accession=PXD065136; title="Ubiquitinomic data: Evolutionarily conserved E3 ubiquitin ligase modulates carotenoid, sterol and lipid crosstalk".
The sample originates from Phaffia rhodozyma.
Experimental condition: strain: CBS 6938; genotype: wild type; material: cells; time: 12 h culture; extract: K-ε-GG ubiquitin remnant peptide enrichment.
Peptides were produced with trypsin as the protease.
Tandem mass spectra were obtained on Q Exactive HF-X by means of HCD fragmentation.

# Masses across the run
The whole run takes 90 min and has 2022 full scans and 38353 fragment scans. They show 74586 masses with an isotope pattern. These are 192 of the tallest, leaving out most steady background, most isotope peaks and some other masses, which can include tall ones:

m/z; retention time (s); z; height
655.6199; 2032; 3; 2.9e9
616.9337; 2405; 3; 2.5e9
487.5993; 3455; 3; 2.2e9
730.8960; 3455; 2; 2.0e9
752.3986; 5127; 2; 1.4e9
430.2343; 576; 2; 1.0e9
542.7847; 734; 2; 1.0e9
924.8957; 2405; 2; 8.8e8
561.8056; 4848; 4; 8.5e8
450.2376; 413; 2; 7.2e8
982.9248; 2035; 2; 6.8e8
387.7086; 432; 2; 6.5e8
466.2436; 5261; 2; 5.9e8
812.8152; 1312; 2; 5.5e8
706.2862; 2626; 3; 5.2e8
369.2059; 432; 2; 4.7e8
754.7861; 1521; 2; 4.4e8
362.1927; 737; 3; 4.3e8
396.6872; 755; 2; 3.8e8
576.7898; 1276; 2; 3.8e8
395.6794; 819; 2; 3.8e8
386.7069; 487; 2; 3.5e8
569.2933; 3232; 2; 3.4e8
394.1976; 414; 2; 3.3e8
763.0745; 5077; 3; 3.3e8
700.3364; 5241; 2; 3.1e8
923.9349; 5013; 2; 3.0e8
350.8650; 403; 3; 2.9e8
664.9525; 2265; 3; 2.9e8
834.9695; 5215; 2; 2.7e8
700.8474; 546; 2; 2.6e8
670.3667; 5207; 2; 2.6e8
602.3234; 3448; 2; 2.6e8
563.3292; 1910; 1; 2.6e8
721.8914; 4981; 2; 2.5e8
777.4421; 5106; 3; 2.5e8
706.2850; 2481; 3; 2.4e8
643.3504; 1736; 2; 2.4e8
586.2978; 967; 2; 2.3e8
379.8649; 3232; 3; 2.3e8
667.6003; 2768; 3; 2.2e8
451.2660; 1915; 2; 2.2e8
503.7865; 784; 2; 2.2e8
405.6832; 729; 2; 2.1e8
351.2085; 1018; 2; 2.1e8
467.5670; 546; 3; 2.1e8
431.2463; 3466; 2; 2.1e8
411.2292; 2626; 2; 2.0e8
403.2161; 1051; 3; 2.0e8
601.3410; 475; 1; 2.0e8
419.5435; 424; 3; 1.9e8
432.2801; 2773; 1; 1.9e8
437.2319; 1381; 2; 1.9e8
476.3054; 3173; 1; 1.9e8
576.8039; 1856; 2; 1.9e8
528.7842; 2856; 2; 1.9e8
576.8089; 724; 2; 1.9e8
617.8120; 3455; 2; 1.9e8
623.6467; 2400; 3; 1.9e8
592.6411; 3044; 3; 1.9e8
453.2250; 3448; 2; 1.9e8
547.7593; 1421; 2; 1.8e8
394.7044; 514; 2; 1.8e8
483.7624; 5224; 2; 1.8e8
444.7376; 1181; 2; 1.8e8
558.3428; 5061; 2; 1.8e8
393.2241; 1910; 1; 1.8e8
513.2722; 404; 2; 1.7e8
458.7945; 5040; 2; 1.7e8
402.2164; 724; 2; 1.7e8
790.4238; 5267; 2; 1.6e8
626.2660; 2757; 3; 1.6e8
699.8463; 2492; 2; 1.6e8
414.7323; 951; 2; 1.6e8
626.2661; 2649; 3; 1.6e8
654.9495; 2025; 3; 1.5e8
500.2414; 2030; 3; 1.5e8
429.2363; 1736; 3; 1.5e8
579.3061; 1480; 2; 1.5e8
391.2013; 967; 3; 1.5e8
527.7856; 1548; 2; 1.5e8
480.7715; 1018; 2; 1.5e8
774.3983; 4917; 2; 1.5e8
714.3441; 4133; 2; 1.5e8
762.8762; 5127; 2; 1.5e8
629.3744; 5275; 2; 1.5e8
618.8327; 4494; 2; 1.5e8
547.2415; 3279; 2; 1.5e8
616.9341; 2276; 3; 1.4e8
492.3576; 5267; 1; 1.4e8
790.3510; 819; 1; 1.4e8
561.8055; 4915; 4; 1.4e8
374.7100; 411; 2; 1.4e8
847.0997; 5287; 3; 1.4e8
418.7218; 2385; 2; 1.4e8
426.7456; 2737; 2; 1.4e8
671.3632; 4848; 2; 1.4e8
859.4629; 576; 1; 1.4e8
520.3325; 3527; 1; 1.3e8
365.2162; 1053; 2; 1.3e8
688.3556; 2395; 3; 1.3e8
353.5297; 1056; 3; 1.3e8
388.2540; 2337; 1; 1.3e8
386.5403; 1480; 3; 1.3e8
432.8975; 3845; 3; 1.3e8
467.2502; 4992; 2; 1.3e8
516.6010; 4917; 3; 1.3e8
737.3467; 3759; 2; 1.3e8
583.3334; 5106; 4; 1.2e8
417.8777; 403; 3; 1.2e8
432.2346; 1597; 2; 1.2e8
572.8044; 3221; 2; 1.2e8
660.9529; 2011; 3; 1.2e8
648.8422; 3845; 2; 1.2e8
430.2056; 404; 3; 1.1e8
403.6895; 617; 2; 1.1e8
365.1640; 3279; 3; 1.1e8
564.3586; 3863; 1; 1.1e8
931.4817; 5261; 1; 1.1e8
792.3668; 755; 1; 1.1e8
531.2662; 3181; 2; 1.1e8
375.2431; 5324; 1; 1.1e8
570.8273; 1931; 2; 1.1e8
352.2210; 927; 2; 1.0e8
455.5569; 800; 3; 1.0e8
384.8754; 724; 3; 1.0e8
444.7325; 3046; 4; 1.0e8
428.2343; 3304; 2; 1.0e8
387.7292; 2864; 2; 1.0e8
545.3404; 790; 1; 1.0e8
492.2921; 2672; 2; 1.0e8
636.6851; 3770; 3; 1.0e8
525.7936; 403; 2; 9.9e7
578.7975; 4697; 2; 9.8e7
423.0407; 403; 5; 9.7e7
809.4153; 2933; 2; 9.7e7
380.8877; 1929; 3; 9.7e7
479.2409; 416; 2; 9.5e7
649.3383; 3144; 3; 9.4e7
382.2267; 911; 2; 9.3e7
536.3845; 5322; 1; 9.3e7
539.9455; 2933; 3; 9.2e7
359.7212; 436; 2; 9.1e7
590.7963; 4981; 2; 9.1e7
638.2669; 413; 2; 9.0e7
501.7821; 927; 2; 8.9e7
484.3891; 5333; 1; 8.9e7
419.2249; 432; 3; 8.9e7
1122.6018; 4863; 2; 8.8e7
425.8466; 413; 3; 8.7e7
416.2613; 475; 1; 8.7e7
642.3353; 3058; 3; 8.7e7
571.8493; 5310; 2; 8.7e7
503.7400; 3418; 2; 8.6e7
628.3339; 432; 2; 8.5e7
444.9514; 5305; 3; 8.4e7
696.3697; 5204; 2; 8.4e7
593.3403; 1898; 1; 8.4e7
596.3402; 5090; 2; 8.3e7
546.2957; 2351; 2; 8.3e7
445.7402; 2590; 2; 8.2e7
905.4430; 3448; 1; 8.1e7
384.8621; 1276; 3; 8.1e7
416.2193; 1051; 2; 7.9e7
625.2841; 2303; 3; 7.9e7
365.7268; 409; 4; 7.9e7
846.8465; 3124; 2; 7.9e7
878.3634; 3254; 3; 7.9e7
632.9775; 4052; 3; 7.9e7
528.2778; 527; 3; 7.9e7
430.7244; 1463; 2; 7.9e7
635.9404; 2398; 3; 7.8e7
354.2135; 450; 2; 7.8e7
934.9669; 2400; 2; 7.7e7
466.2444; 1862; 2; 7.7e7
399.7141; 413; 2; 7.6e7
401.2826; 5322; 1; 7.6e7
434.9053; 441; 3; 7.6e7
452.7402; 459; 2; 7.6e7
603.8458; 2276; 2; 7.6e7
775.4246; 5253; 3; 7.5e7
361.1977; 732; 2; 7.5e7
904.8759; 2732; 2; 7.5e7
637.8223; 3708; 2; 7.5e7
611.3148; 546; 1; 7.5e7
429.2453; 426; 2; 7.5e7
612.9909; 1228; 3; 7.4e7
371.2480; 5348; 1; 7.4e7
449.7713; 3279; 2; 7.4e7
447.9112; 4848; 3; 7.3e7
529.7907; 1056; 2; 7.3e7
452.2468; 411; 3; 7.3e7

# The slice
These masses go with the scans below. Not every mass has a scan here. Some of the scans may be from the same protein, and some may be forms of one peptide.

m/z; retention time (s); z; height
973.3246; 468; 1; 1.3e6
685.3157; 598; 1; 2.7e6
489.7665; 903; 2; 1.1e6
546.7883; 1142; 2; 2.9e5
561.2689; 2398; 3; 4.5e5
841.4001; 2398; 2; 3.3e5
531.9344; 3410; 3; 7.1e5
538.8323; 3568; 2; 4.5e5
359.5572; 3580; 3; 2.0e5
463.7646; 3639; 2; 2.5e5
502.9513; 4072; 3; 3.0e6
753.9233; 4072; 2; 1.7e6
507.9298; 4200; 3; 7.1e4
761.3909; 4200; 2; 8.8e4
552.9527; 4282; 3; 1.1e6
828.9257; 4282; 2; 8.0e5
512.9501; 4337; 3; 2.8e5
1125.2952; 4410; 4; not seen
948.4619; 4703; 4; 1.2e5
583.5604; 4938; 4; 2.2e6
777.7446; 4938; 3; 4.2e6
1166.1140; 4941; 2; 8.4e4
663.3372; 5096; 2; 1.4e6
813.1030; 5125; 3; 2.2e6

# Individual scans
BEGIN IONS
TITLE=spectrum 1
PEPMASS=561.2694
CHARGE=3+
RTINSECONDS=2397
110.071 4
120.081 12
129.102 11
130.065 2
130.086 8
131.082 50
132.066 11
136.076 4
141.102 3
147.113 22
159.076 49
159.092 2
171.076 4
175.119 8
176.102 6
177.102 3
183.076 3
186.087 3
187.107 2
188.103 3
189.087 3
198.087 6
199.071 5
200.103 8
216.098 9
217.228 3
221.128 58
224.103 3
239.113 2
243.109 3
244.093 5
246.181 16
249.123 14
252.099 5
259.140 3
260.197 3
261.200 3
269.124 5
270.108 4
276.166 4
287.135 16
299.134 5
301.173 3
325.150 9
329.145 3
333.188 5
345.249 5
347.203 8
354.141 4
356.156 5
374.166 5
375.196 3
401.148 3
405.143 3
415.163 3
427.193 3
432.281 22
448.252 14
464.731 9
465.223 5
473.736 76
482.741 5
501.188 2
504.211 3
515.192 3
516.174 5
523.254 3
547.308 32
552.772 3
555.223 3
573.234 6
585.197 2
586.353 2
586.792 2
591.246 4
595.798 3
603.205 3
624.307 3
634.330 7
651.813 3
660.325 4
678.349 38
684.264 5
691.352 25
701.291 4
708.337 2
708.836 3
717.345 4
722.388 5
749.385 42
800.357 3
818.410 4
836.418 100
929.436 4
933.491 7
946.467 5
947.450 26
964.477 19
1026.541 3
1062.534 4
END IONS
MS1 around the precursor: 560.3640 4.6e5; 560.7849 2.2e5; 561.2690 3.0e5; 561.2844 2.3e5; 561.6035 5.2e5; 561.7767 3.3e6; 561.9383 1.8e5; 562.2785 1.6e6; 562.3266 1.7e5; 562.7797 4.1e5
Matched peaks:
175.119 → y1 +R
276.166 → y2 +T
347.203 → y3 +A
448.252 → y4 +T
634.330 → y5 +W
691.352 → y6 +G
933.491 → y7 +K(gg)
1062.534 → y8 +E
595.798 → y9^2 +Q
624.307 → y10^2 +G
717.345 → y12^2 +EG
249.123 → b2 +TF
259.140 → y2-NH3
523.254 → y8-NH3^2
586.792 → y9-H2O^2
708.337 → y12-H2O^2
708.836 → y12-NH3^2
221.128 → a2
120.081 → imm(F)
159.092 → imm(W)
Leading candidate: TFEGGQEK(gg)GWTATR, probability 99%
Protein: Uncharacterized protein (A0A0F7SKW4, Phaffia rhodozyma)
Probably mixed in: SAQSAMDSVVK/2 at m/z 561.78, with y1 147.113, b2 159.076, y2 246.181, b3 287.135, y3 345.249, b4 374.166, y4 432.281, y5 547.308, y6 678.349, y7 749.385, y8 836.418, y9 964.477

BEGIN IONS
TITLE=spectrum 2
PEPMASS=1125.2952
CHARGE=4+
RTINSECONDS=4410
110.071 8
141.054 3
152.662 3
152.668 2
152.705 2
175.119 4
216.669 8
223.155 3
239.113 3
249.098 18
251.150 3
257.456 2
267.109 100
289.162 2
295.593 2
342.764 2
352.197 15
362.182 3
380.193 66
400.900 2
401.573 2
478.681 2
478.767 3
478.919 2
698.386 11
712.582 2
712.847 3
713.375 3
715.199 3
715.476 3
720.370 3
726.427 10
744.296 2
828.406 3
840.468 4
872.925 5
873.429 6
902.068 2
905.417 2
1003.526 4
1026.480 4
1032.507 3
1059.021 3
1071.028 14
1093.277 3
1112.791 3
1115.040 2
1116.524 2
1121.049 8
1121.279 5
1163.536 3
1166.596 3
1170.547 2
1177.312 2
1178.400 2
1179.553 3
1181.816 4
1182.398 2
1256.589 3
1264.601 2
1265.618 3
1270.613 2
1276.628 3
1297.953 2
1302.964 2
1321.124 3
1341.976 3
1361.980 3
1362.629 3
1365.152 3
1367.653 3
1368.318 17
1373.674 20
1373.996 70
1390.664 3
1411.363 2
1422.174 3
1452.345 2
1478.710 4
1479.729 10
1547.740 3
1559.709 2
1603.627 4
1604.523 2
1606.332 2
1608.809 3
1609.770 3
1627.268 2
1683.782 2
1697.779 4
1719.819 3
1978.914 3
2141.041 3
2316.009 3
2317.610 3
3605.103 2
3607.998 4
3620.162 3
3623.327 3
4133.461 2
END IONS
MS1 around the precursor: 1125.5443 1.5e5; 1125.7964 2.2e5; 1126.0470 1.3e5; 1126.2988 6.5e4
Matched peaks: -
Leading candidate: no confident match

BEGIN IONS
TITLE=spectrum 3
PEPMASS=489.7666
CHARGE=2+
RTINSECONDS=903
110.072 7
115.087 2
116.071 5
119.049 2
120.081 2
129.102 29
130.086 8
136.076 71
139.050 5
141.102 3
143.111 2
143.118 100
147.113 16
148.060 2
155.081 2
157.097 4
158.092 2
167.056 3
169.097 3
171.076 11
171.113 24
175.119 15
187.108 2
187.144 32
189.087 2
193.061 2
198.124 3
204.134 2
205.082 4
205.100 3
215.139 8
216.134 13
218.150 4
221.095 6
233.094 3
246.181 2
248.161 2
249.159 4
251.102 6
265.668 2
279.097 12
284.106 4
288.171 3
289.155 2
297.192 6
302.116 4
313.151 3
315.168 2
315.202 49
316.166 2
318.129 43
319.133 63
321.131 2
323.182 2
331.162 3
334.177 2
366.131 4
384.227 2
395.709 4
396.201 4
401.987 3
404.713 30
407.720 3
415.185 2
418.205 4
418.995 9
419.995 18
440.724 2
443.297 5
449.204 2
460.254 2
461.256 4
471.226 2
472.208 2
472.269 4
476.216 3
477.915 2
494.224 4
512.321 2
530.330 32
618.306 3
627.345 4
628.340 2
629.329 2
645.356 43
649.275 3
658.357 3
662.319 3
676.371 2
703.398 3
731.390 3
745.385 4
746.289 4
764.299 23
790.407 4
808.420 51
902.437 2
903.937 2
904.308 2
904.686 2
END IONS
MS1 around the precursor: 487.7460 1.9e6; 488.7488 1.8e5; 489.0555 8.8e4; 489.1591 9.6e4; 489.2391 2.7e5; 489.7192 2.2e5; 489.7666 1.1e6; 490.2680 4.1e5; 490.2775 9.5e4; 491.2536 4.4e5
Matched peaks:
147.113 → y1 +K
218.150 → y2 +A
315.202 → y3 +P
443.297 → y4 +K
530.330 → y5 +S
265.668 → y5^2
645.356 → y6 +D
323.182 → y6^2
808.420 → y7 +Y
404.713 → y7^2
461.256 → y8^2 +L
171.113 → b2 +GL
334.177 → b3 +Y
449.204 → b4 +D
129.102 → y1-H2O
130.086 → y1-NH3
297.192 → y3-H2O
512.321 → y5-H2O
627.345 → y6-H2O
790.407 → y7-H2O
395.709 → y7-H2O^2
396.201 → y7-NH3^2
316.166 → b3-H2O
143.118 → a2
141.102 → PA-CO internal
169.097 → PA internal
198.124 → SK-H2O internal
216.134 → SK internal
251.102 → YD-CO internal
279.097 → YD internal
313.151 → DSK-H2O internal
331.162 → DSK internal
366.131 → YDS internal
384.227 → SKPA internal
494.224 → YDSK internal
136.076 → imm(Y)
Leading candidate: GLYDSKPAK, probability 99%
Protein: Protein involved in inorganic phosphate transport (A0A0F7SVA5, Phaffia rhodozyma)

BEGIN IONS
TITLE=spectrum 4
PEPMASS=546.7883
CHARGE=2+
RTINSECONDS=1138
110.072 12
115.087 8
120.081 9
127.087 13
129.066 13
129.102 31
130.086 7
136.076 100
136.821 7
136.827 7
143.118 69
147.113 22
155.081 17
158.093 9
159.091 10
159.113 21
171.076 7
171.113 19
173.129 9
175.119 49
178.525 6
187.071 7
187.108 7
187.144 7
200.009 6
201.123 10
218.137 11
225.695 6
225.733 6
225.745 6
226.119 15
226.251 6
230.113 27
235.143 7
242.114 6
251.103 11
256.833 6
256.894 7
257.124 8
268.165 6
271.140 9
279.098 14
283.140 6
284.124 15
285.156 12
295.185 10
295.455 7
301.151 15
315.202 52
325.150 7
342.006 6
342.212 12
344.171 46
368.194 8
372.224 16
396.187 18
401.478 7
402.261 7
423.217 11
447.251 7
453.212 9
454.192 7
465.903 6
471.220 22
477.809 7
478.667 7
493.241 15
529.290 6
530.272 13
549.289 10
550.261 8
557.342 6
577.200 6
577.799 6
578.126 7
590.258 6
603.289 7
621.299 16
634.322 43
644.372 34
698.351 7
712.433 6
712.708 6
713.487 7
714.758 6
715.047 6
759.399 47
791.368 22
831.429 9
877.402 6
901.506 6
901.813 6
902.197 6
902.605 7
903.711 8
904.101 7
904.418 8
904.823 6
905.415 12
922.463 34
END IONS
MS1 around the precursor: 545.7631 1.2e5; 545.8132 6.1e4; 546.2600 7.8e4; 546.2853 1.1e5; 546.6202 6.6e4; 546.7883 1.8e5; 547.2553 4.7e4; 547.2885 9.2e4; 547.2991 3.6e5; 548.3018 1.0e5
Compared with scan 3, the neutral mass is about 114.04 Da heavier. Shared peaks include scan 3's b2, y1 and y3. Shifted by that mass: that scan's y4 to 557.342, y5 to 644.372, y6 to 759.399, y7 to 922.463.
Matched peaks:
147.113 → y1 +K
315.202 → y3 +PA
557.342 → y4 +K(gg)
644.372 → y5 +S
759.399 → y6 +D
922.463 → y7 +Y
171.113 → b2 +GL
129.102 → y1-H2O
130.086 → y1-NH3
201.123 → y2-NH3
143.118 → a2
136.076 → imm(Y)
Leading candidate: GLYDSK(gg)PAK, probability 95%
Protein: Protein involved in inorganic phosphate transport (A0A0F7SVA5, Phaffia rhodozyma)

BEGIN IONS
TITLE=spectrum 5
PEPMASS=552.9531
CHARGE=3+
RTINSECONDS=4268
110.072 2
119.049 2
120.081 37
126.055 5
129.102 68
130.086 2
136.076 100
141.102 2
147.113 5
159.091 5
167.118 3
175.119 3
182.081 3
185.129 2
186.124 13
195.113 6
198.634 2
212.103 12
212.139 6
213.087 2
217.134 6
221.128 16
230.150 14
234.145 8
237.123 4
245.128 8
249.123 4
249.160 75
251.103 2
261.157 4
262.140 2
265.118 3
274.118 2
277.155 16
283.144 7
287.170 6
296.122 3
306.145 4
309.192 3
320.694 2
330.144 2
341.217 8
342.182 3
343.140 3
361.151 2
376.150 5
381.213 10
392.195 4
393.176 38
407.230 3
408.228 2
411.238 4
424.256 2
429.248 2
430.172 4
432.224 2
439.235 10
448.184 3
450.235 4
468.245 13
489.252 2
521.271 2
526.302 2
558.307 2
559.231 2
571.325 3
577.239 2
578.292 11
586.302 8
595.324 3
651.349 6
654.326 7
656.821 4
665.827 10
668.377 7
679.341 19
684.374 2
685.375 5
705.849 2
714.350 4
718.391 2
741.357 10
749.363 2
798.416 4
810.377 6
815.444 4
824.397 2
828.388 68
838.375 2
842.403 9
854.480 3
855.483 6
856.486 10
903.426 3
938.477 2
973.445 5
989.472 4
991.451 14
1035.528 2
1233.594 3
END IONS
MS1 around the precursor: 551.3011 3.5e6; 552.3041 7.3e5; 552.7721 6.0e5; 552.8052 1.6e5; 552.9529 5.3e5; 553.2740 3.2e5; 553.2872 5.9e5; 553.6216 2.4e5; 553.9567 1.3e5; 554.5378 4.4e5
Matched peaks:
182.081 → y1 +Y
296.122 → y2 +N
393.176 → y3 +P
521.271 → y4 +K
578.292 → y5 +G
679.341 → y6 +T
842.403 → y7 +Y
989.472 → y8 +F
1233.594 → y10 +PF
665.827 → y11^2 +P
714.350 → y12^2 +P
230.150 → b2 +TK
424.256 → b4 +PP
261.157 → b5^2 +P
668.377 → b6 +F
815.444 → b7 +F
408.228 → b7^2
376.150 → y3-NH3
824.397 → y7-H2O
656.821 → y11-H2O^2
212.139 → b2-H2O
309.192 → b3-H2O
407.230 → b4-NH3
651.349 → b6-NH3
798.416 → b7-NH3
287.170 → TGK internal
342.182 → PPF internal
392.195 → PFF internal
439.235 → PPPF internal
450.235 → YTGK internal
489.252 → PPFF internal
586.302 → PPPFF internal
749.363 → PPPFFY internal
120.081 → imm(F)
136.076 → imm(Y)
Leading candidate: TKPPPFFYTGKPNY, probability 99%
Protein: Mitochondrial/chloroplast ribosomal protein S9 (A0A0F7SLX7, Phaffia rhodozyma)

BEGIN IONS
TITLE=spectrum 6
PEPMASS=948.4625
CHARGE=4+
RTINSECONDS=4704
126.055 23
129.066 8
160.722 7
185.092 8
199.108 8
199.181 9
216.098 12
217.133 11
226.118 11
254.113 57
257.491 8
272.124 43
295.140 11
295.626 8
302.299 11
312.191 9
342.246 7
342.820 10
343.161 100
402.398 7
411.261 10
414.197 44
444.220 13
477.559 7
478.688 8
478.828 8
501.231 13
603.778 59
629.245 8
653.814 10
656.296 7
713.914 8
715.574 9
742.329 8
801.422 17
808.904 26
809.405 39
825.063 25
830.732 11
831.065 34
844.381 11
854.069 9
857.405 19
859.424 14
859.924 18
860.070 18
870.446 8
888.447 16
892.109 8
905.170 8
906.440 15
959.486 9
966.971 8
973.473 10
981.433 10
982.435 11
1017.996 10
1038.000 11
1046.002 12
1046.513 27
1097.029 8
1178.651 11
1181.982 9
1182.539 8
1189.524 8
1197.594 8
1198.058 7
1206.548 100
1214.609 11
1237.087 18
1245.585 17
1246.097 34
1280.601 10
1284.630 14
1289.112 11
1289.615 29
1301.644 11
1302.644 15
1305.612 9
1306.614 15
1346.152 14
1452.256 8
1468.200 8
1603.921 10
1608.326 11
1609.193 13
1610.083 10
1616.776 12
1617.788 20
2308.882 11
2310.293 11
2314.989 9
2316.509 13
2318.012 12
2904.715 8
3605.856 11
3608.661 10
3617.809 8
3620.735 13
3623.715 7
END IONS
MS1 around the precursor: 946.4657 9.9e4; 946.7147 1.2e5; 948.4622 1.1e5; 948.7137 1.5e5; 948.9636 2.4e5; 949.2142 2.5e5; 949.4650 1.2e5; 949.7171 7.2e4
Matched peaks:
656.296 → y6
844.381 → y8 +TS
981.433 → y9 +H
1206.548 → y11 +PQ
603.778 → y11^2
1305.612 → y12 +V
1616.776 → y15 +PTL
808.904 → y15^2
859.424 → y16^2 +T
966.971 → y18^2 +SQ
1046.002 → y20^2 +GT
1245.585 → y24^2
830.732 → y24^3
1289.112 → y25^2 +S
272.124 → b2 +(ac)-TQ
343.161 → b3 +A
414.197 → b4 +A
501.231 → b5 +S
857.405 → b7 +K(gg)N
1214.609 → b10 +PFL
1301.644 → b11 +S
973.473 → b18^2
1189.524 → y11-NH3
1237.087 → y24-NH3^2
1280.601 → y25-NH3^2
254.113 → b2-H2O
1197.594 → b10-NH3
1284.630 → b11-NH3
185.092 → SP internal
199.108 → TP internal
216.098 → NT internal
226.118 → PQ internal
312.191 → PTL internal
411.261 → PTLV internal
444.220 → SK(gg)N internal
809.405 → y15^2+i
859.924 → y16^2+i
982.435 → y9+i
1246.097 → y24^2+i
1289.615 → y25^2+i
1302.644 → b11+i
1306.614 → y12+i
1617.788 → y15+i
Leading candidate: (ac)-TQAASK(gg)NPFLSPSNTGTSQTPTLVPQHTSSSYGSR, probability 99%
Protein: Uncharacterized protein (A0A0F7SK05, Phaffia rhodozyma)

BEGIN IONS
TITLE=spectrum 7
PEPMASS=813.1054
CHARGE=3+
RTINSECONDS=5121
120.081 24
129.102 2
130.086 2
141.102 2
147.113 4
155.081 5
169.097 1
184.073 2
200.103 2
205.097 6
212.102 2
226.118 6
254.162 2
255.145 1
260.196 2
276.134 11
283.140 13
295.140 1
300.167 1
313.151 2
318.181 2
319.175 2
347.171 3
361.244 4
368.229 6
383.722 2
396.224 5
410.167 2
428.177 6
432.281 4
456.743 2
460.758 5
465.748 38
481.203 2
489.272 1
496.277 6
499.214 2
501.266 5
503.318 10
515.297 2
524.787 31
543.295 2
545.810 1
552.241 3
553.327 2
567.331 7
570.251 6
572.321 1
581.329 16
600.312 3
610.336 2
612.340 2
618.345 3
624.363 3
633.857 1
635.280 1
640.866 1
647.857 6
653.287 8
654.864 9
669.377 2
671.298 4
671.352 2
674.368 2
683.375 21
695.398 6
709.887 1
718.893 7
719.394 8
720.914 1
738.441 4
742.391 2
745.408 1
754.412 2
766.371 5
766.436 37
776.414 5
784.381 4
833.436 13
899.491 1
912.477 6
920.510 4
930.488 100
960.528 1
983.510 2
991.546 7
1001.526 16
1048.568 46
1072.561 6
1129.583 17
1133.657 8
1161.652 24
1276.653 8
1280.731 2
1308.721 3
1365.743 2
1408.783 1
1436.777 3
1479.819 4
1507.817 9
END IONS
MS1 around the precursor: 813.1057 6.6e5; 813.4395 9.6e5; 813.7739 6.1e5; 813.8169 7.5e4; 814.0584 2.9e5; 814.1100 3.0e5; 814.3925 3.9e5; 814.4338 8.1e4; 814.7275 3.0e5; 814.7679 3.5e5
Matched peaks:
147.113 → y1 +K
260.196 → y2 +I
361.244 → y3 +T
432.281 → y4 +A
503.318 → y5 +A
618.345 → y6 +D
719.394 → y7 +T
776.414 → y8 +G
833.436 → y9 +G
930.488 → y10 +P
465.748 → y10^2
1001.526 → y11 +A
501.266 → y11^2
1072.561 → y12 +A
1129.583 → y13 +G
1276.653 → y14 +F
254.162 → b2 +RP
553.327 → b4 +WL
624.363 → b5 +A
695.398 → b6 +A
766.436 → b7 +A
383.722 → b7^2
920.510 → b9 +PG
460.758 → b9^2
991.546 → b10 +A
496.277 → b10^2
1048.568 → b11 +G
524.787 → b11^2
1161.652 → b12 +L
581.329 → b12^2
1308.721 → b13 +F
654.864 → b13^2
1365.743 → b14 +G
683.375 → b14^2
1436.777 → b15 +A
718.893 → b15^2
1507.817 → b16 +A
754.412 → b16^2
129.102 → y1-H2O
130.086 → y1-NH3
912.477 → y10-H2O
456.743 → y10-H2O^2
983.510 → y11-H2O
572.321 → b12-H2O^2
674.368 → b14-H2O^2
709.887 → b15-H2O^2
745.408 → b16-H2O^2
738.441 → a7
1133.657 → a12
1280.731 → a13
1408.783 → a15
1479.819 → a16
141.102 → AP-CO internal
155.081 → PG internal
169.097 → AP internal
200.103 → GAA internal
205.097 → FG internal
212.102 → PGG internal
226.118 → APG internal
276.134 → FGA internal
283.140 → PGAG internal
313.151 → PGGT internal
318.181 → GLF internal
347.171 → FGAA internal
396.224 → PGAGL internal
428.177 → PGGTD internal
499.214 → PGGTDA internal
543.295 → PGAGLF internal
610.336 → PWLAAA internal
120.081 → imm(F)
Leading candidate: RPWLAAAPGAGLFGAAPGGTDAATIK, probability 99%
Protein: Protein involved in inorganic phosphate transport (A0A0F7SVA5, Phaffia rhodozyma)

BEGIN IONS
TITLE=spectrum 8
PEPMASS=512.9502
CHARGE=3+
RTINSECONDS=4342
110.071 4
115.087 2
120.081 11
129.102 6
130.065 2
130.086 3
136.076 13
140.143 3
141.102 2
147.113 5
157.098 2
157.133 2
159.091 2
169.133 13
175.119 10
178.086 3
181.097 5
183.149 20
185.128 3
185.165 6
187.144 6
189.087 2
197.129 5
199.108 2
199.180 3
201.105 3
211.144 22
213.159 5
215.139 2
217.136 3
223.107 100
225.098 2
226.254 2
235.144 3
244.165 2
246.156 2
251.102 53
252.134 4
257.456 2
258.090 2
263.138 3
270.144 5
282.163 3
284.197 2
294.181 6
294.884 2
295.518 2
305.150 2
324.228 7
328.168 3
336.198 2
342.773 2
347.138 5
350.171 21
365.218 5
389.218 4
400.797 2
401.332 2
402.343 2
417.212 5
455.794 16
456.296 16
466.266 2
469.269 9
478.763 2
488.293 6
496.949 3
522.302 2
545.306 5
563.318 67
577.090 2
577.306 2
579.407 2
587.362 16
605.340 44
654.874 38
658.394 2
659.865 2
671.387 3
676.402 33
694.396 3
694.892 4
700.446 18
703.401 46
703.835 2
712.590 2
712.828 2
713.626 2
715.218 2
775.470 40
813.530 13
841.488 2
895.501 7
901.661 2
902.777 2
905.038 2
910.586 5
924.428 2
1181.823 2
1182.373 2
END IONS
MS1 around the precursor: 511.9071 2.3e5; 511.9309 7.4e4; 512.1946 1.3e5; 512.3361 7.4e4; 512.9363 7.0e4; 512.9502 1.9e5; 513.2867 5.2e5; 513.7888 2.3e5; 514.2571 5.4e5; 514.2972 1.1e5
Matched peaks:
175.119 → y1 +R
246.156 → y2 +A
522.302 → y4 +YL
895.501 → y7 +PYL
605.340 → y10^2 +GTR
654.874 → y11^2 +V
703.401 → y12^2 +P
469.269 → y12^3
328.168 → b3 +MPV
694.396 → y12-H2O^2
694.892 → y12-NH3^2
201.105 → a2
136.076 → imm(Y)
Leading candidate: MPVGTRPYLYLAR, probability 99%
Protein: 4-hydroxybenzoate polyprenyltransferase, mitochondrial (A0A0F7SEN1, Phaffia rhodozyma)
Probably mixed in: SYVIPTAFK/2 at m/z 513.29, with y1 147.113, b2 251.102, y2 294.181, b3 350.171, y3 365.218, y4 466.266, y5 563.318, y6 676.402, y7 775.470

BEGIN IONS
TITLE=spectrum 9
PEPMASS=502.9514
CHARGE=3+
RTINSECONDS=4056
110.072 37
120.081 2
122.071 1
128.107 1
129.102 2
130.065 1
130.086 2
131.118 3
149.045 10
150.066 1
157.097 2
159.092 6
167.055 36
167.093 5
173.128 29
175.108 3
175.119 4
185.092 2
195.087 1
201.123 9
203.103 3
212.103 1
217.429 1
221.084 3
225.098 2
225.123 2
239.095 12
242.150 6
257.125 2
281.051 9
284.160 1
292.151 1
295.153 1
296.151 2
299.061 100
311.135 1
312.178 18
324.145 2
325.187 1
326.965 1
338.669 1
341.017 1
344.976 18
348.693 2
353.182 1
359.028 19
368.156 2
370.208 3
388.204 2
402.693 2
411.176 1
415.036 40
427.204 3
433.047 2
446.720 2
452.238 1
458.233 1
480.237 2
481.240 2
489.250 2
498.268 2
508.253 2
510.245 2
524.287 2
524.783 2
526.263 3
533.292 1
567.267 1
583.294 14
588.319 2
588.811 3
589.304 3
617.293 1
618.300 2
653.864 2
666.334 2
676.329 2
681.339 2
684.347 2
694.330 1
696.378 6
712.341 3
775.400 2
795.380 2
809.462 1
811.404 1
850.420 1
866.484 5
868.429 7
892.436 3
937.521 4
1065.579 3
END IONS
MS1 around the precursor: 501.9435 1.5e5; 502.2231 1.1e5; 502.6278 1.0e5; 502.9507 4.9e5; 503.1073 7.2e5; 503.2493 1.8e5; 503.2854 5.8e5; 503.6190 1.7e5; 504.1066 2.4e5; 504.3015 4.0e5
Matched peaks:
175.119 → y1 +R
312.178 → y2 +H
427.204 → y3 +D
583.294 → y5 +GV
292.151 → y5^2
696.378 → y6 +L
348.693 → y6^2
809.462 → y7 +L
866.484 → y8 +G
937.521 → y9 +A
1065.579 → y10 +Q
533.292 → y10^2
653.864 → y12^2 +LQ
201.123 → b2 +TV
295.153 → y2-NH3
524.287 → y10-H2O^2
524.783 → y10-NH3^2
588.319 → y11-H2O^2
588.811 → y11-NH3^2
173.128 → a2
242.150 → AGL internal
257.125 → QAG internal
370.208 → LQQ internal
110.072 → imm(H)
Leading candidate: TVLQQAGLLGVDHR, probability 99%
Protein: Mitochondrial/chloroplast ribosomal protein S9 (A0A0F7SLX7, Phaffia rhodozyma)

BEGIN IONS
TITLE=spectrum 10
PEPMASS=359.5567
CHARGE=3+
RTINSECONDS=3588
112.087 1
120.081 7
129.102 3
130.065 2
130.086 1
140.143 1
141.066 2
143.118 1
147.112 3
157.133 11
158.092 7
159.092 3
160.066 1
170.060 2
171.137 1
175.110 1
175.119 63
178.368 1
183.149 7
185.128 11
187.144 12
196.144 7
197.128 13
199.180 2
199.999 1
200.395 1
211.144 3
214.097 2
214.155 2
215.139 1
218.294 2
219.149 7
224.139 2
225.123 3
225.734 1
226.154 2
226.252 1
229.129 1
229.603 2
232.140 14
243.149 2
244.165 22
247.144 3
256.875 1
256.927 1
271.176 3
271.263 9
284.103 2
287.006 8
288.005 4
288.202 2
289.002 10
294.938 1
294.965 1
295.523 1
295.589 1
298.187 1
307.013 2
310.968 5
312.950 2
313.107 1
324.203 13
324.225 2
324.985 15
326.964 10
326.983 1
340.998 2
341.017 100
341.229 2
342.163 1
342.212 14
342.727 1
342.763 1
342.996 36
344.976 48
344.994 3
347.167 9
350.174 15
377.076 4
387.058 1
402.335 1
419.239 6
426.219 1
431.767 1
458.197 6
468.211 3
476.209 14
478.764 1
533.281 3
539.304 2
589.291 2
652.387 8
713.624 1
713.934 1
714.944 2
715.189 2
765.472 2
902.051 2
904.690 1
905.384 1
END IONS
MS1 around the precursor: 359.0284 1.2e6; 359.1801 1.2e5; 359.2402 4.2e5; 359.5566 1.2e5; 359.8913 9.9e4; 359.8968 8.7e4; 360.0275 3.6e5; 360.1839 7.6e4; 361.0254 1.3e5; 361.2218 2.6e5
Matched peaks:
175.119 → y1 +R
426.219 → y3 +NH
539.304 → y4 +L
652.387 → y5 +L
431.767 → y7^2 +PI
215.139 → b2 +TL
158.092 → y1-NH3
197.128 → b2-H2O
187.144 → a2
112.087 → imm(R-NH3)
Leading candidate: TLPILLNHR, probability 98%
Protein: Beta-tubulin folding cofactor D (A0A0F7SLZ4, Phaffia rhodozyma)

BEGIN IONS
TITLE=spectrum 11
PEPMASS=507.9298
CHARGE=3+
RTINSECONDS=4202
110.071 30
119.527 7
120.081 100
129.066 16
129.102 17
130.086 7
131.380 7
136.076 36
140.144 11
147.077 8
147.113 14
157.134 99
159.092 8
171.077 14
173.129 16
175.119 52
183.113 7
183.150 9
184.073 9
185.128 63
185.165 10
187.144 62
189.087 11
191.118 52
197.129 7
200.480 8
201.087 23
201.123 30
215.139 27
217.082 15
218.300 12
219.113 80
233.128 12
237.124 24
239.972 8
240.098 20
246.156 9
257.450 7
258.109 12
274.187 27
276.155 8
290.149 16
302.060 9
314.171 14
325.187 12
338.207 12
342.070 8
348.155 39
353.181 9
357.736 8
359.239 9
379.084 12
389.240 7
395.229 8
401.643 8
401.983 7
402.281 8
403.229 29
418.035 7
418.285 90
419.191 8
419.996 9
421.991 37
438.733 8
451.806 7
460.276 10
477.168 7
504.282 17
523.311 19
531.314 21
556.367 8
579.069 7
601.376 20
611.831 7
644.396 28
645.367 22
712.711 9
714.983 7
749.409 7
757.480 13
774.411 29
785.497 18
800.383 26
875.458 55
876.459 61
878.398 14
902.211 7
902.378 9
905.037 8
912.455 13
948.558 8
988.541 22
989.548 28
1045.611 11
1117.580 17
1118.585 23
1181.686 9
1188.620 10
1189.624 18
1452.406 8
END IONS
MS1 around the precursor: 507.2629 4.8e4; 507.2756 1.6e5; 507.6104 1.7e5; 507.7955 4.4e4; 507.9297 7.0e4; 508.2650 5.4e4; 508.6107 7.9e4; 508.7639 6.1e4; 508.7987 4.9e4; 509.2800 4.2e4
Matched peaks:
175.119 → y1 +R
246.156 → y2 +A
359.239 → y3 +L
601.376 → y4 +K(gg)
357.736 → y5^2 +L
785.497 → y6 +A
948.558 → y7 +Y
1045.611 → y8 +P
523.311 → y8^2
217.082 → b2 +TD
477.168 → b4 +ME
189.087 → a2
136.076 → imm(Y)
Leading candidate: TDMEPYALK(gg)LAR, probability 90%
Protein: Beta-tubulin folding cofactor D (A0A0F7SLZ4, Phaffia rhodozyma)

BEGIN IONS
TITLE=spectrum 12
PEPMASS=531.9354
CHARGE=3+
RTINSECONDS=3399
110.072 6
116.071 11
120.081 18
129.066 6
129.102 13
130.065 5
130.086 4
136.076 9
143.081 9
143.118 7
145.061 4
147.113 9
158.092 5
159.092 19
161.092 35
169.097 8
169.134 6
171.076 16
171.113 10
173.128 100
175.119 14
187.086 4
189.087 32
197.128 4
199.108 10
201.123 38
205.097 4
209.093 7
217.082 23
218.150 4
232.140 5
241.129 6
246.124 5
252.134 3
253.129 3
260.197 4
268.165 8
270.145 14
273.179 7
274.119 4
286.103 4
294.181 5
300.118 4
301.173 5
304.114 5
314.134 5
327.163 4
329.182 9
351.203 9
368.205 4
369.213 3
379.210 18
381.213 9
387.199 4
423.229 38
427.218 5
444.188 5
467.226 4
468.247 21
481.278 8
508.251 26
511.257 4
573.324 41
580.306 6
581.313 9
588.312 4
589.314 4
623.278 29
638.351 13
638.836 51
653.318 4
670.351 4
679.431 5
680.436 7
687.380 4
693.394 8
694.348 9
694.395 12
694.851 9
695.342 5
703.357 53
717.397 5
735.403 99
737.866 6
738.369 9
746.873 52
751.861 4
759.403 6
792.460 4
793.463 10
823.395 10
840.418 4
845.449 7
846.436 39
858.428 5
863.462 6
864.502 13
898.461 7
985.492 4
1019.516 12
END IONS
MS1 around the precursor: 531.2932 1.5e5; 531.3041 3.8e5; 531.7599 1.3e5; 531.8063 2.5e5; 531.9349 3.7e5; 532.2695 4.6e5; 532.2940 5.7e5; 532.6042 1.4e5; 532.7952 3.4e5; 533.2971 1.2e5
Matched peaks:
175.119 → y1 +R
232.140 → y2 +G
379.210 → y3 +F
508.251 → y4 +E
623.278 → y5 +D
823.395 → y7 +SL
1019.516 → y9 +PV
588.312 → y10^2 +R
638.836 → y11^2 +T
703.357 → y12^2 +E
746.873 → y13^2 +S
189.087 → b2 +TS
858.428 → b8
158.092 → y1-NH3
694.348 → y12-H2O^2
694.851 → y12-NH3^2
737.866 → y13-H2O^2
171.076 → b2-H2O
300.118 → b3-H2O
840.418 → b8-H2O
161.092 → a2
387.199 → ETR internal
120.081 → imm(F)
738.369 → y13-H2O^2+i
Leading candidate: TSETRPVSLDEFGR, probability 99%
Protein: Mitochondrial/chloroplast ribosomal protein S9 (A0A0F7SLX7, Phaffia rhodozyma)
Probably mixed in: TPAVIIYER/2 at m/z 531.30, with b2 199.108, b3 270.145, b4 369.213, y3 467.226, y4 580.306, y5 693.394, y6 792.460

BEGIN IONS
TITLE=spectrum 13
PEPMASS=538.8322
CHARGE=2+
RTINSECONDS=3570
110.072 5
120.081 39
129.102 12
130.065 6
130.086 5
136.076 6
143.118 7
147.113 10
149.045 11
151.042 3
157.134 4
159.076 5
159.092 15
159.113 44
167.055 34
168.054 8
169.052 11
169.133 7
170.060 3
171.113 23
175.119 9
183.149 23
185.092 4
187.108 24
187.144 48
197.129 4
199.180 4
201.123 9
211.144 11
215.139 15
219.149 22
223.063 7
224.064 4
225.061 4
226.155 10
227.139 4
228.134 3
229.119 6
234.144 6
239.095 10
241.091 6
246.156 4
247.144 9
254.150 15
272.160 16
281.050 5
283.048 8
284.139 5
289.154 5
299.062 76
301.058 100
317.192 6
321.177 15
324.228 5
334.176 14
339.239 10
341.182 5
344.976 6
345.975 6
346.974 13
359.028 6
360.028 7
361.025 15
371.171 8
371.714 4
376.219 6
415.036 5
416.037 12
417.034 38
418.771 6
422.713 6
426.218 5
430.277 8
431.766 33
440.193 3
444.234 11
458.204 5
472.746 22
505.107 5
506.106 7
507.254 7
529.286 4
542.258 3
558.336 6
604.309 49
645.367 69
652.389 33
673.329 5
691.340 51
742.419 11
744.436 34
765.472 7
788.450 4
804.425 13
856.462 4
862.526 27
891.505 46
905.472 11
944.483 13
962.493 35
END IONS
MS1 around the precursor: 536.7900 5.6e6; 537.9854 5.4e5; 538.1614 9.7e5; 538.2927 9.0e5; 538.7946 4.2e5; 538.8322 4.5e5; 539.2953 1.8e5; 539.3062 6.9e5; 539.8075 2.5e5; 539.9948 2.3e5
The same neutral mass as scan 10, at another charge and at about the same time. Recurring here: scan 10's b2, y1, y3, y5 and y7^2.
Matched peaks:
175.119 → y1 +R
426.218 → y3 +NH
652.389 → y5 +LL
862.526 → y7 +PI
431.766 → y7^2
215.139 → b2 +TL
197.129 → b2-H2O
187.144 → a2
110.072 → imm(H)
Leading candidate: TLPILLNHR, probability 90%
Protein: Beta-tubulin folding cofactor D (A0A0F7SLZ4, Phaffia rhodozyma)
Probably mixed in: IGTLSPWSSK/2 at m/z 538.29, with y1 147.113, b2 171.113, y2 234.144, b3 272.160, y3 321.177, y4 507.254, y5 604.309, y6 691.340, y7 804.425, y8 905.472, y9 962.493

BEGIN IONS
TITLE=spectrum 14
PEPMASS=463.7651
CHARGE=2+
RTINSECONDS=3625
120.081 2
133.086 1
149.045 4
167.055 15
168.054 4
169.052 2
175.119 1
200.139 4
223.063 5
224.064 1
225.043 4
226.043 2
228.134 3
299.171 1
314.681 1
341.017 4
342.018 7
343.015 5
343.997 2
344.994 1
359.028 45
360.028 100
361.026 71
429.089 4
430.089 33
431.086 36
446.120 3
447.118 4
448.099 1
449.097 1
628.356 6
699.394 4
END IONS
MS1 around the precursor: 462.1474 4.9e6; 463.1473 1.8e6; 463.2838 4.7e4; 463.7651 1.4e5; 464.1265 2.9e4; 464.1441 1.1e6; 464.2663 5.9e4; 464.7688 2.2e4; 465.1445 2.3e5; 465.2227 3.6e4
Matched peaks:
175.119 → y1 +R
628.356 → y5
314.681 → y5^2
699.394 → y6 +A
228.134 → b2 +NL
299.171 → b3 +A
200.139 → a2
Leading candidate: NLAPVWAR, probability 90%
Protein: Mitochondrial/chloroplast ribosomal protein S9 (A0A0F7SLX7, Phaffia rhodozyma)

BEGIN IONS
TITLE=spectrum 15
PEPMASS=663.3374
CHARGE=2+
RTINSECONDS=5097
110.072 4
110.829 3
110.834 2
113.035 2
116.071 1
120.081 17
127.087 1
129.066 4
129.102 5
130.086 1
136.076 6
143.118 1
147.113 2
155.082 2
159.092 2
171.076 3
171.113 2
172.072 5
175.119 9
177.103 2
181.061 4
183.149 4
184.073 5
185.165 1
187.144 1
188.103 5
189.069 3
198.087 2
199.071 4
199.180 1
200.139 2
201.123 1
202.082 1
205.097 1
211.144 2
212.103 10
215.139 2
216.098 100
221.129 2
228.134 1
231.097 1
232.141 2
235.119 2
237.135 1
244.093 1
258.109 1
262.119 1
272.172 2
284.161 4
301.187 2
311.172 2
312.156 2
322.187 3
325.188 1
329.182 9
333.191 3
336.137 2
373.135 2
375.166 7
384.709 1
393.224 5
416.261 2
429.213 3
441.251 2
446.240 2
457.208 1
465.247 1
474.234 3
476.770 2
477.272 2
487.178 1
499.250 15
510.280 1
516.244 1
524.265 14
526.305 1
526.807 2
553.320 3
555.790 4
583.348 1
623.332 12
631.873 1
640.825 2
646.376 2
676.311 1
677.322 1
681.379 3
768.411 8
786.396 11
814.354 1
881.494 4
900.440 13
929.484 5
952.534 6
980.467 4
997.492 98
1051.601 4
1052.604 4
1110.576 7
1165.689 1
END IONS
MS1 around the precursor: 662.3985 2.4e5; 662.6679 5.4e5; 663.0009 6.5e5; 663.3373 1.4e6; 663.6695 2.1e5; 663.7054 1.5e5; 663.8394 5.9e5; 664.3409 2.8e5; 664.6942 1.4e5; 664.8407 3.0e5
Matched peaks:
175.119 → y1 +R
322.187 → y2 +F
393.224 → y3 +A
524.265 → y4 +M
623.332 → y5 +V
786.396 → y6 +Y
900.440 → y7 +N
997.492 → y8 +P
499.250 → y8^2
1110.576 → y9 +L
555.790 → y9^2
216.098 → b2 +TN
329.182 → b3 +L
980.467 → y8-NH3
198.087 → b2-H2O
199.071 → b2-NH3
311.172 → b3-H2O
312.156 → b3-NH3
188.103 → a2
301.187 → a3
183.149 → LP-CO internal
200.139 → NL-CO internal
211.144 → LP internal
212.103 → PN internal
228.134 → NL internal
325.188 → NLP internal
375.166 → PNY internal
474.234 → PNYV internal
676.311 → PNYVMA internal
120.081 → imm(F)
136.076 → imm(Y)
Leading candidate: TNLPNYVMAFR, probability 99%
Protein: Fad nad-binding domain-containing protein (A0A0F7SRQ1, Phaffia rhodozyma)

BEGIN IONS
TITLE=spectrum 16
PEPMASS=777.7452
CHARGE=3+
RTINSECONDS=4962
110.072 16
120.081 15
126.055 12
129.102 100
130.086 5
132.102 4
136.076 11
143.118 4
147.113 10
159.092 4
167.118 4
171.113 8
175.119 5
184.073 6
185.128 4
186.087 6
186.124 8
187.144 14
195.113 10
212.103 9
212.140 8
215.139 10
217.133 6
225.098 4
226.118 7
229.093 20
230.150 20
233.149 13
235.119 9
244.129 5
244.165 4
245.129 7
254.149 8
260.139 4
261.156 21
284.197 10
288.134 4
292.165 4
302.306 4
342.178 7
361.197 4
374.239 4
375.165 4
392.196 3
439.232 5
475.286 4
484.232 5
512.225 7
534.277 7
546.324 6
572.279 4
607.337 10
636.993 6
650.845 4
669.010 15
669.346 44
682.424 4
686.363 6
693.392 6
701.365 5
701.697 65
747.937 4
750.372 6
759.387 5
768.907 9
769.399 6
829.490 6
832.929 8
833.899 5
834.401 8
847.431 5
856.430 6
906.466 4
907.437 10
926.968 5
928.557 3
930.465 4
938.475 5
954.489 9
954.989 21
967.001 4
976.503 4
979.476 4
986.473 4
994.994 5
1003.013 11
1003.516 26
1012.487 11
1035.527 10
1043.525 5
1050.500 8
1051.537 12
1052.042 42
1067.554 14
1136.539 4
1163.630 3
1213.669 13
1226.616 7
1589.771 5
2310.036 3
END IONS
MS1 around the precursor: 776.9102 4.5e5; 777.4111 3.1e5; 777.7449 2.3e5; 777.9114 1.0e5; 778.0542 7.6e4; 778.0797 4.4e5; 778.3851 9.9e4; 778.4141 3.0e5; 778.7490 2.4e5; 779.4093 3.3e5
Against scan 5, the neutral mass is about 674.38 Da heavier. Shared peaks include scan 5's b2. Moved by the same mass, divided by the ion's charge: scan 5's y3 to 1067.554 (y9 here), y11^2 to 1003.013 (y17^2 here), y12^2 to 1051.537 (y18^2 here).
Matched peaks:
147.113 → y1 +K
261.156 → y2 +N
374.239 → y3 +I
475.286 → y4 +T
546.324 → y5 +A
693.392 → y6 +F
1067.554 → y9 +PNY
534.277 → y9^2
954.489 → y16^2
1003.013 → y17^2 +P
669.010 → y17^3
1051.537 → y18^2 +P
701.365 → y18^3
230.150 → b2 +TK
129.102 → y1-H2O
130.086 → y1-NH3
244.129 → y2-NH3
750.372 → y13-NH3^2
212.140 → b2-H2O
120.081 → imm(F)
136.076 → imm(Y)
Leading candidate: TKPPPFFYTGKPNYFATINK, probability 99%
Protein: Mitochondrial/chloroplast ribosomal protein S9 (A0A0F7SLX7, Phaffia rhodozyma)

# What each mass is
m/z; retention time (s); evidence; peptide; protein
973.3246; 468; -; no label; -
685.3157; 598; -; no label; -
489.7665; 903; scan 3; GLYDSKPAK; Protein involved in inorganic phosphate transport (A0A0F7SVA5)
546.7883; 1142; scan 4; GLYDSK(gg)PAK; Protein involved in inorganic phosphate transport (A0A0F7SVA5)
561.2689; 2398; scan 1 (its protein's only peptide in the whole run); TFEGGQEK(gg)GWTATR; Uncharacterized protein (A0A0F7SKW4) (rests on one peptide)
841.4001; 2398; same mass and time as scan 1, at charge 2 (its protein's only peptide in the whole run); TFEGGQEK(gg)GWTATR; Uncharacterized protein (A0A0F7SKW4) (rests on one peptide)
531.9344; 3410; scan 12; TSETRPVSLDEFGR; Mitochondrial/chloroplast ribosomal protein S9 (A0A0F7SLX7)
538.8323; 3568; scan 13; TLPILLNHR; Beta-tubulin folding cofactor D (A0A0F7SLZ4)
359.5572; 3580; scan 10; TLPILLNHR; Beta-tubulin folding cofactor D (A0A0F7SLZ4)
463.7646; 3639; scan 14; NLAPVWAR; Mitochondrial/chloroplast ribosomal protein S9 (A0A0F7SLX7)
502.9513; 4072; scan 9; TVLQQAGLLGVDHR; Mitochondrial/chloroplast ribosomal protein S9 (A0A0F7SLX7)
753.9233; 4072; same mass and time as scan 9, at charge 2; TVLQQAGLLGVDHR; Mitochondrial/chloroplast ribosomal protein S9 (A0A0F7SLX7)
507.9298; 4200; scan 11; TDMEPYALK(gg)LAR; Beta-tubulin folding cofactor D (A0A0F7SLZ4)
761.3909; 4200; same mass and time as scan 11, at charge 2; TDMEPYALK(gg)LAR; Beta-tubulin folding cofactor D (A0A0F7SLZ4)
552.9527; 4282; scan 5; TKPPPFFYTGKPNY; Mitochondrial/chloroplast ribosomal protein S9 (A0A0F7SLX7)
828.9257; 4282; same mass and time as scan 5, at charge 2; TKPPPFFYTGKPNY; Mitochondrial/chloroplast ribosomal protein S9 (A0A0F7SLX7)
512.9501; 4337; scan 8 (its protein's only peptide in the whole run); MPVGTRPYLYLAR; 4-hydroxybenzoate polyprenyltransferase, mitochondrial (A0A0F7SEN1) (rests on one peptide)
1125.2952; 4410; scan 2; no label; -
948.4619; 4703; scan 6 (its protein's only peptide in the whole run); (ac)-TQAASK(gg)NPFLSPSNTGTSQTPTLVPQHTSSSYGSR; Uncharacterized protein (A0A0F7SK05) (rests on one peptide)
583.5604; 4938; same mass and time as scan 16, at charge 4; TKPPPFFYTGKPNYFATINK; Mitochondrial/chloroplast ribosomal protein S9 (A0A0F7SLX7)
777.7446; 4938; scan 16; TKPPPFFYTGKPNYFATINK; Mitochondrial/chloroplast ribosomal protein S9 (A0A0F7SLX7)
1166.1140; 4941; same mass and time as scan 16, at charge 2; TKPPPFFYTGKPNYFATINK; Mitochondrial/chloroplast ribosomal protein S9 (A0A0F7SLX7)
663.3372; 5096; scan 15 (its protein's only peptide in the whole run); TNLPNYVMAFR; Fad nad-binding domain-containing protein (A0A0F7SRQ1) (rests on one peptide)
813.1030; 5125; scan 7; RPWLAAAPGAGLFGAAPGGTDAATIK; Protein involved in inorganic phosphate transport (A0A0F7SVA5)

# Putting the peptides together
- Scans 3, 4 and 7: 2 peptides of Protein involved in inorganic phosphate transport (A0A0F7SVA5, Phaffia rhodozyma). These scans cover residues 134-142 and 156-181 of its 191 residues.
- Scans 5, 9, 12, 14 and 16: 5 peptides of Mitochondrial/chloroplast ribosomal protein S9 (A0A0F7SLX7, Phaffia rhodozyma). These scans cover residues 44-63, 184-197, 260-267 and 504-517 of its 538 residues.
- Scans 10, 11 and 13: 2 peptides of Beta-tubulin folding cofactor D (A0A0F7SLZ4, Phaffia rhodozyma). These scans cover residues 520-531 and 1134-1142 of its 1209 residues.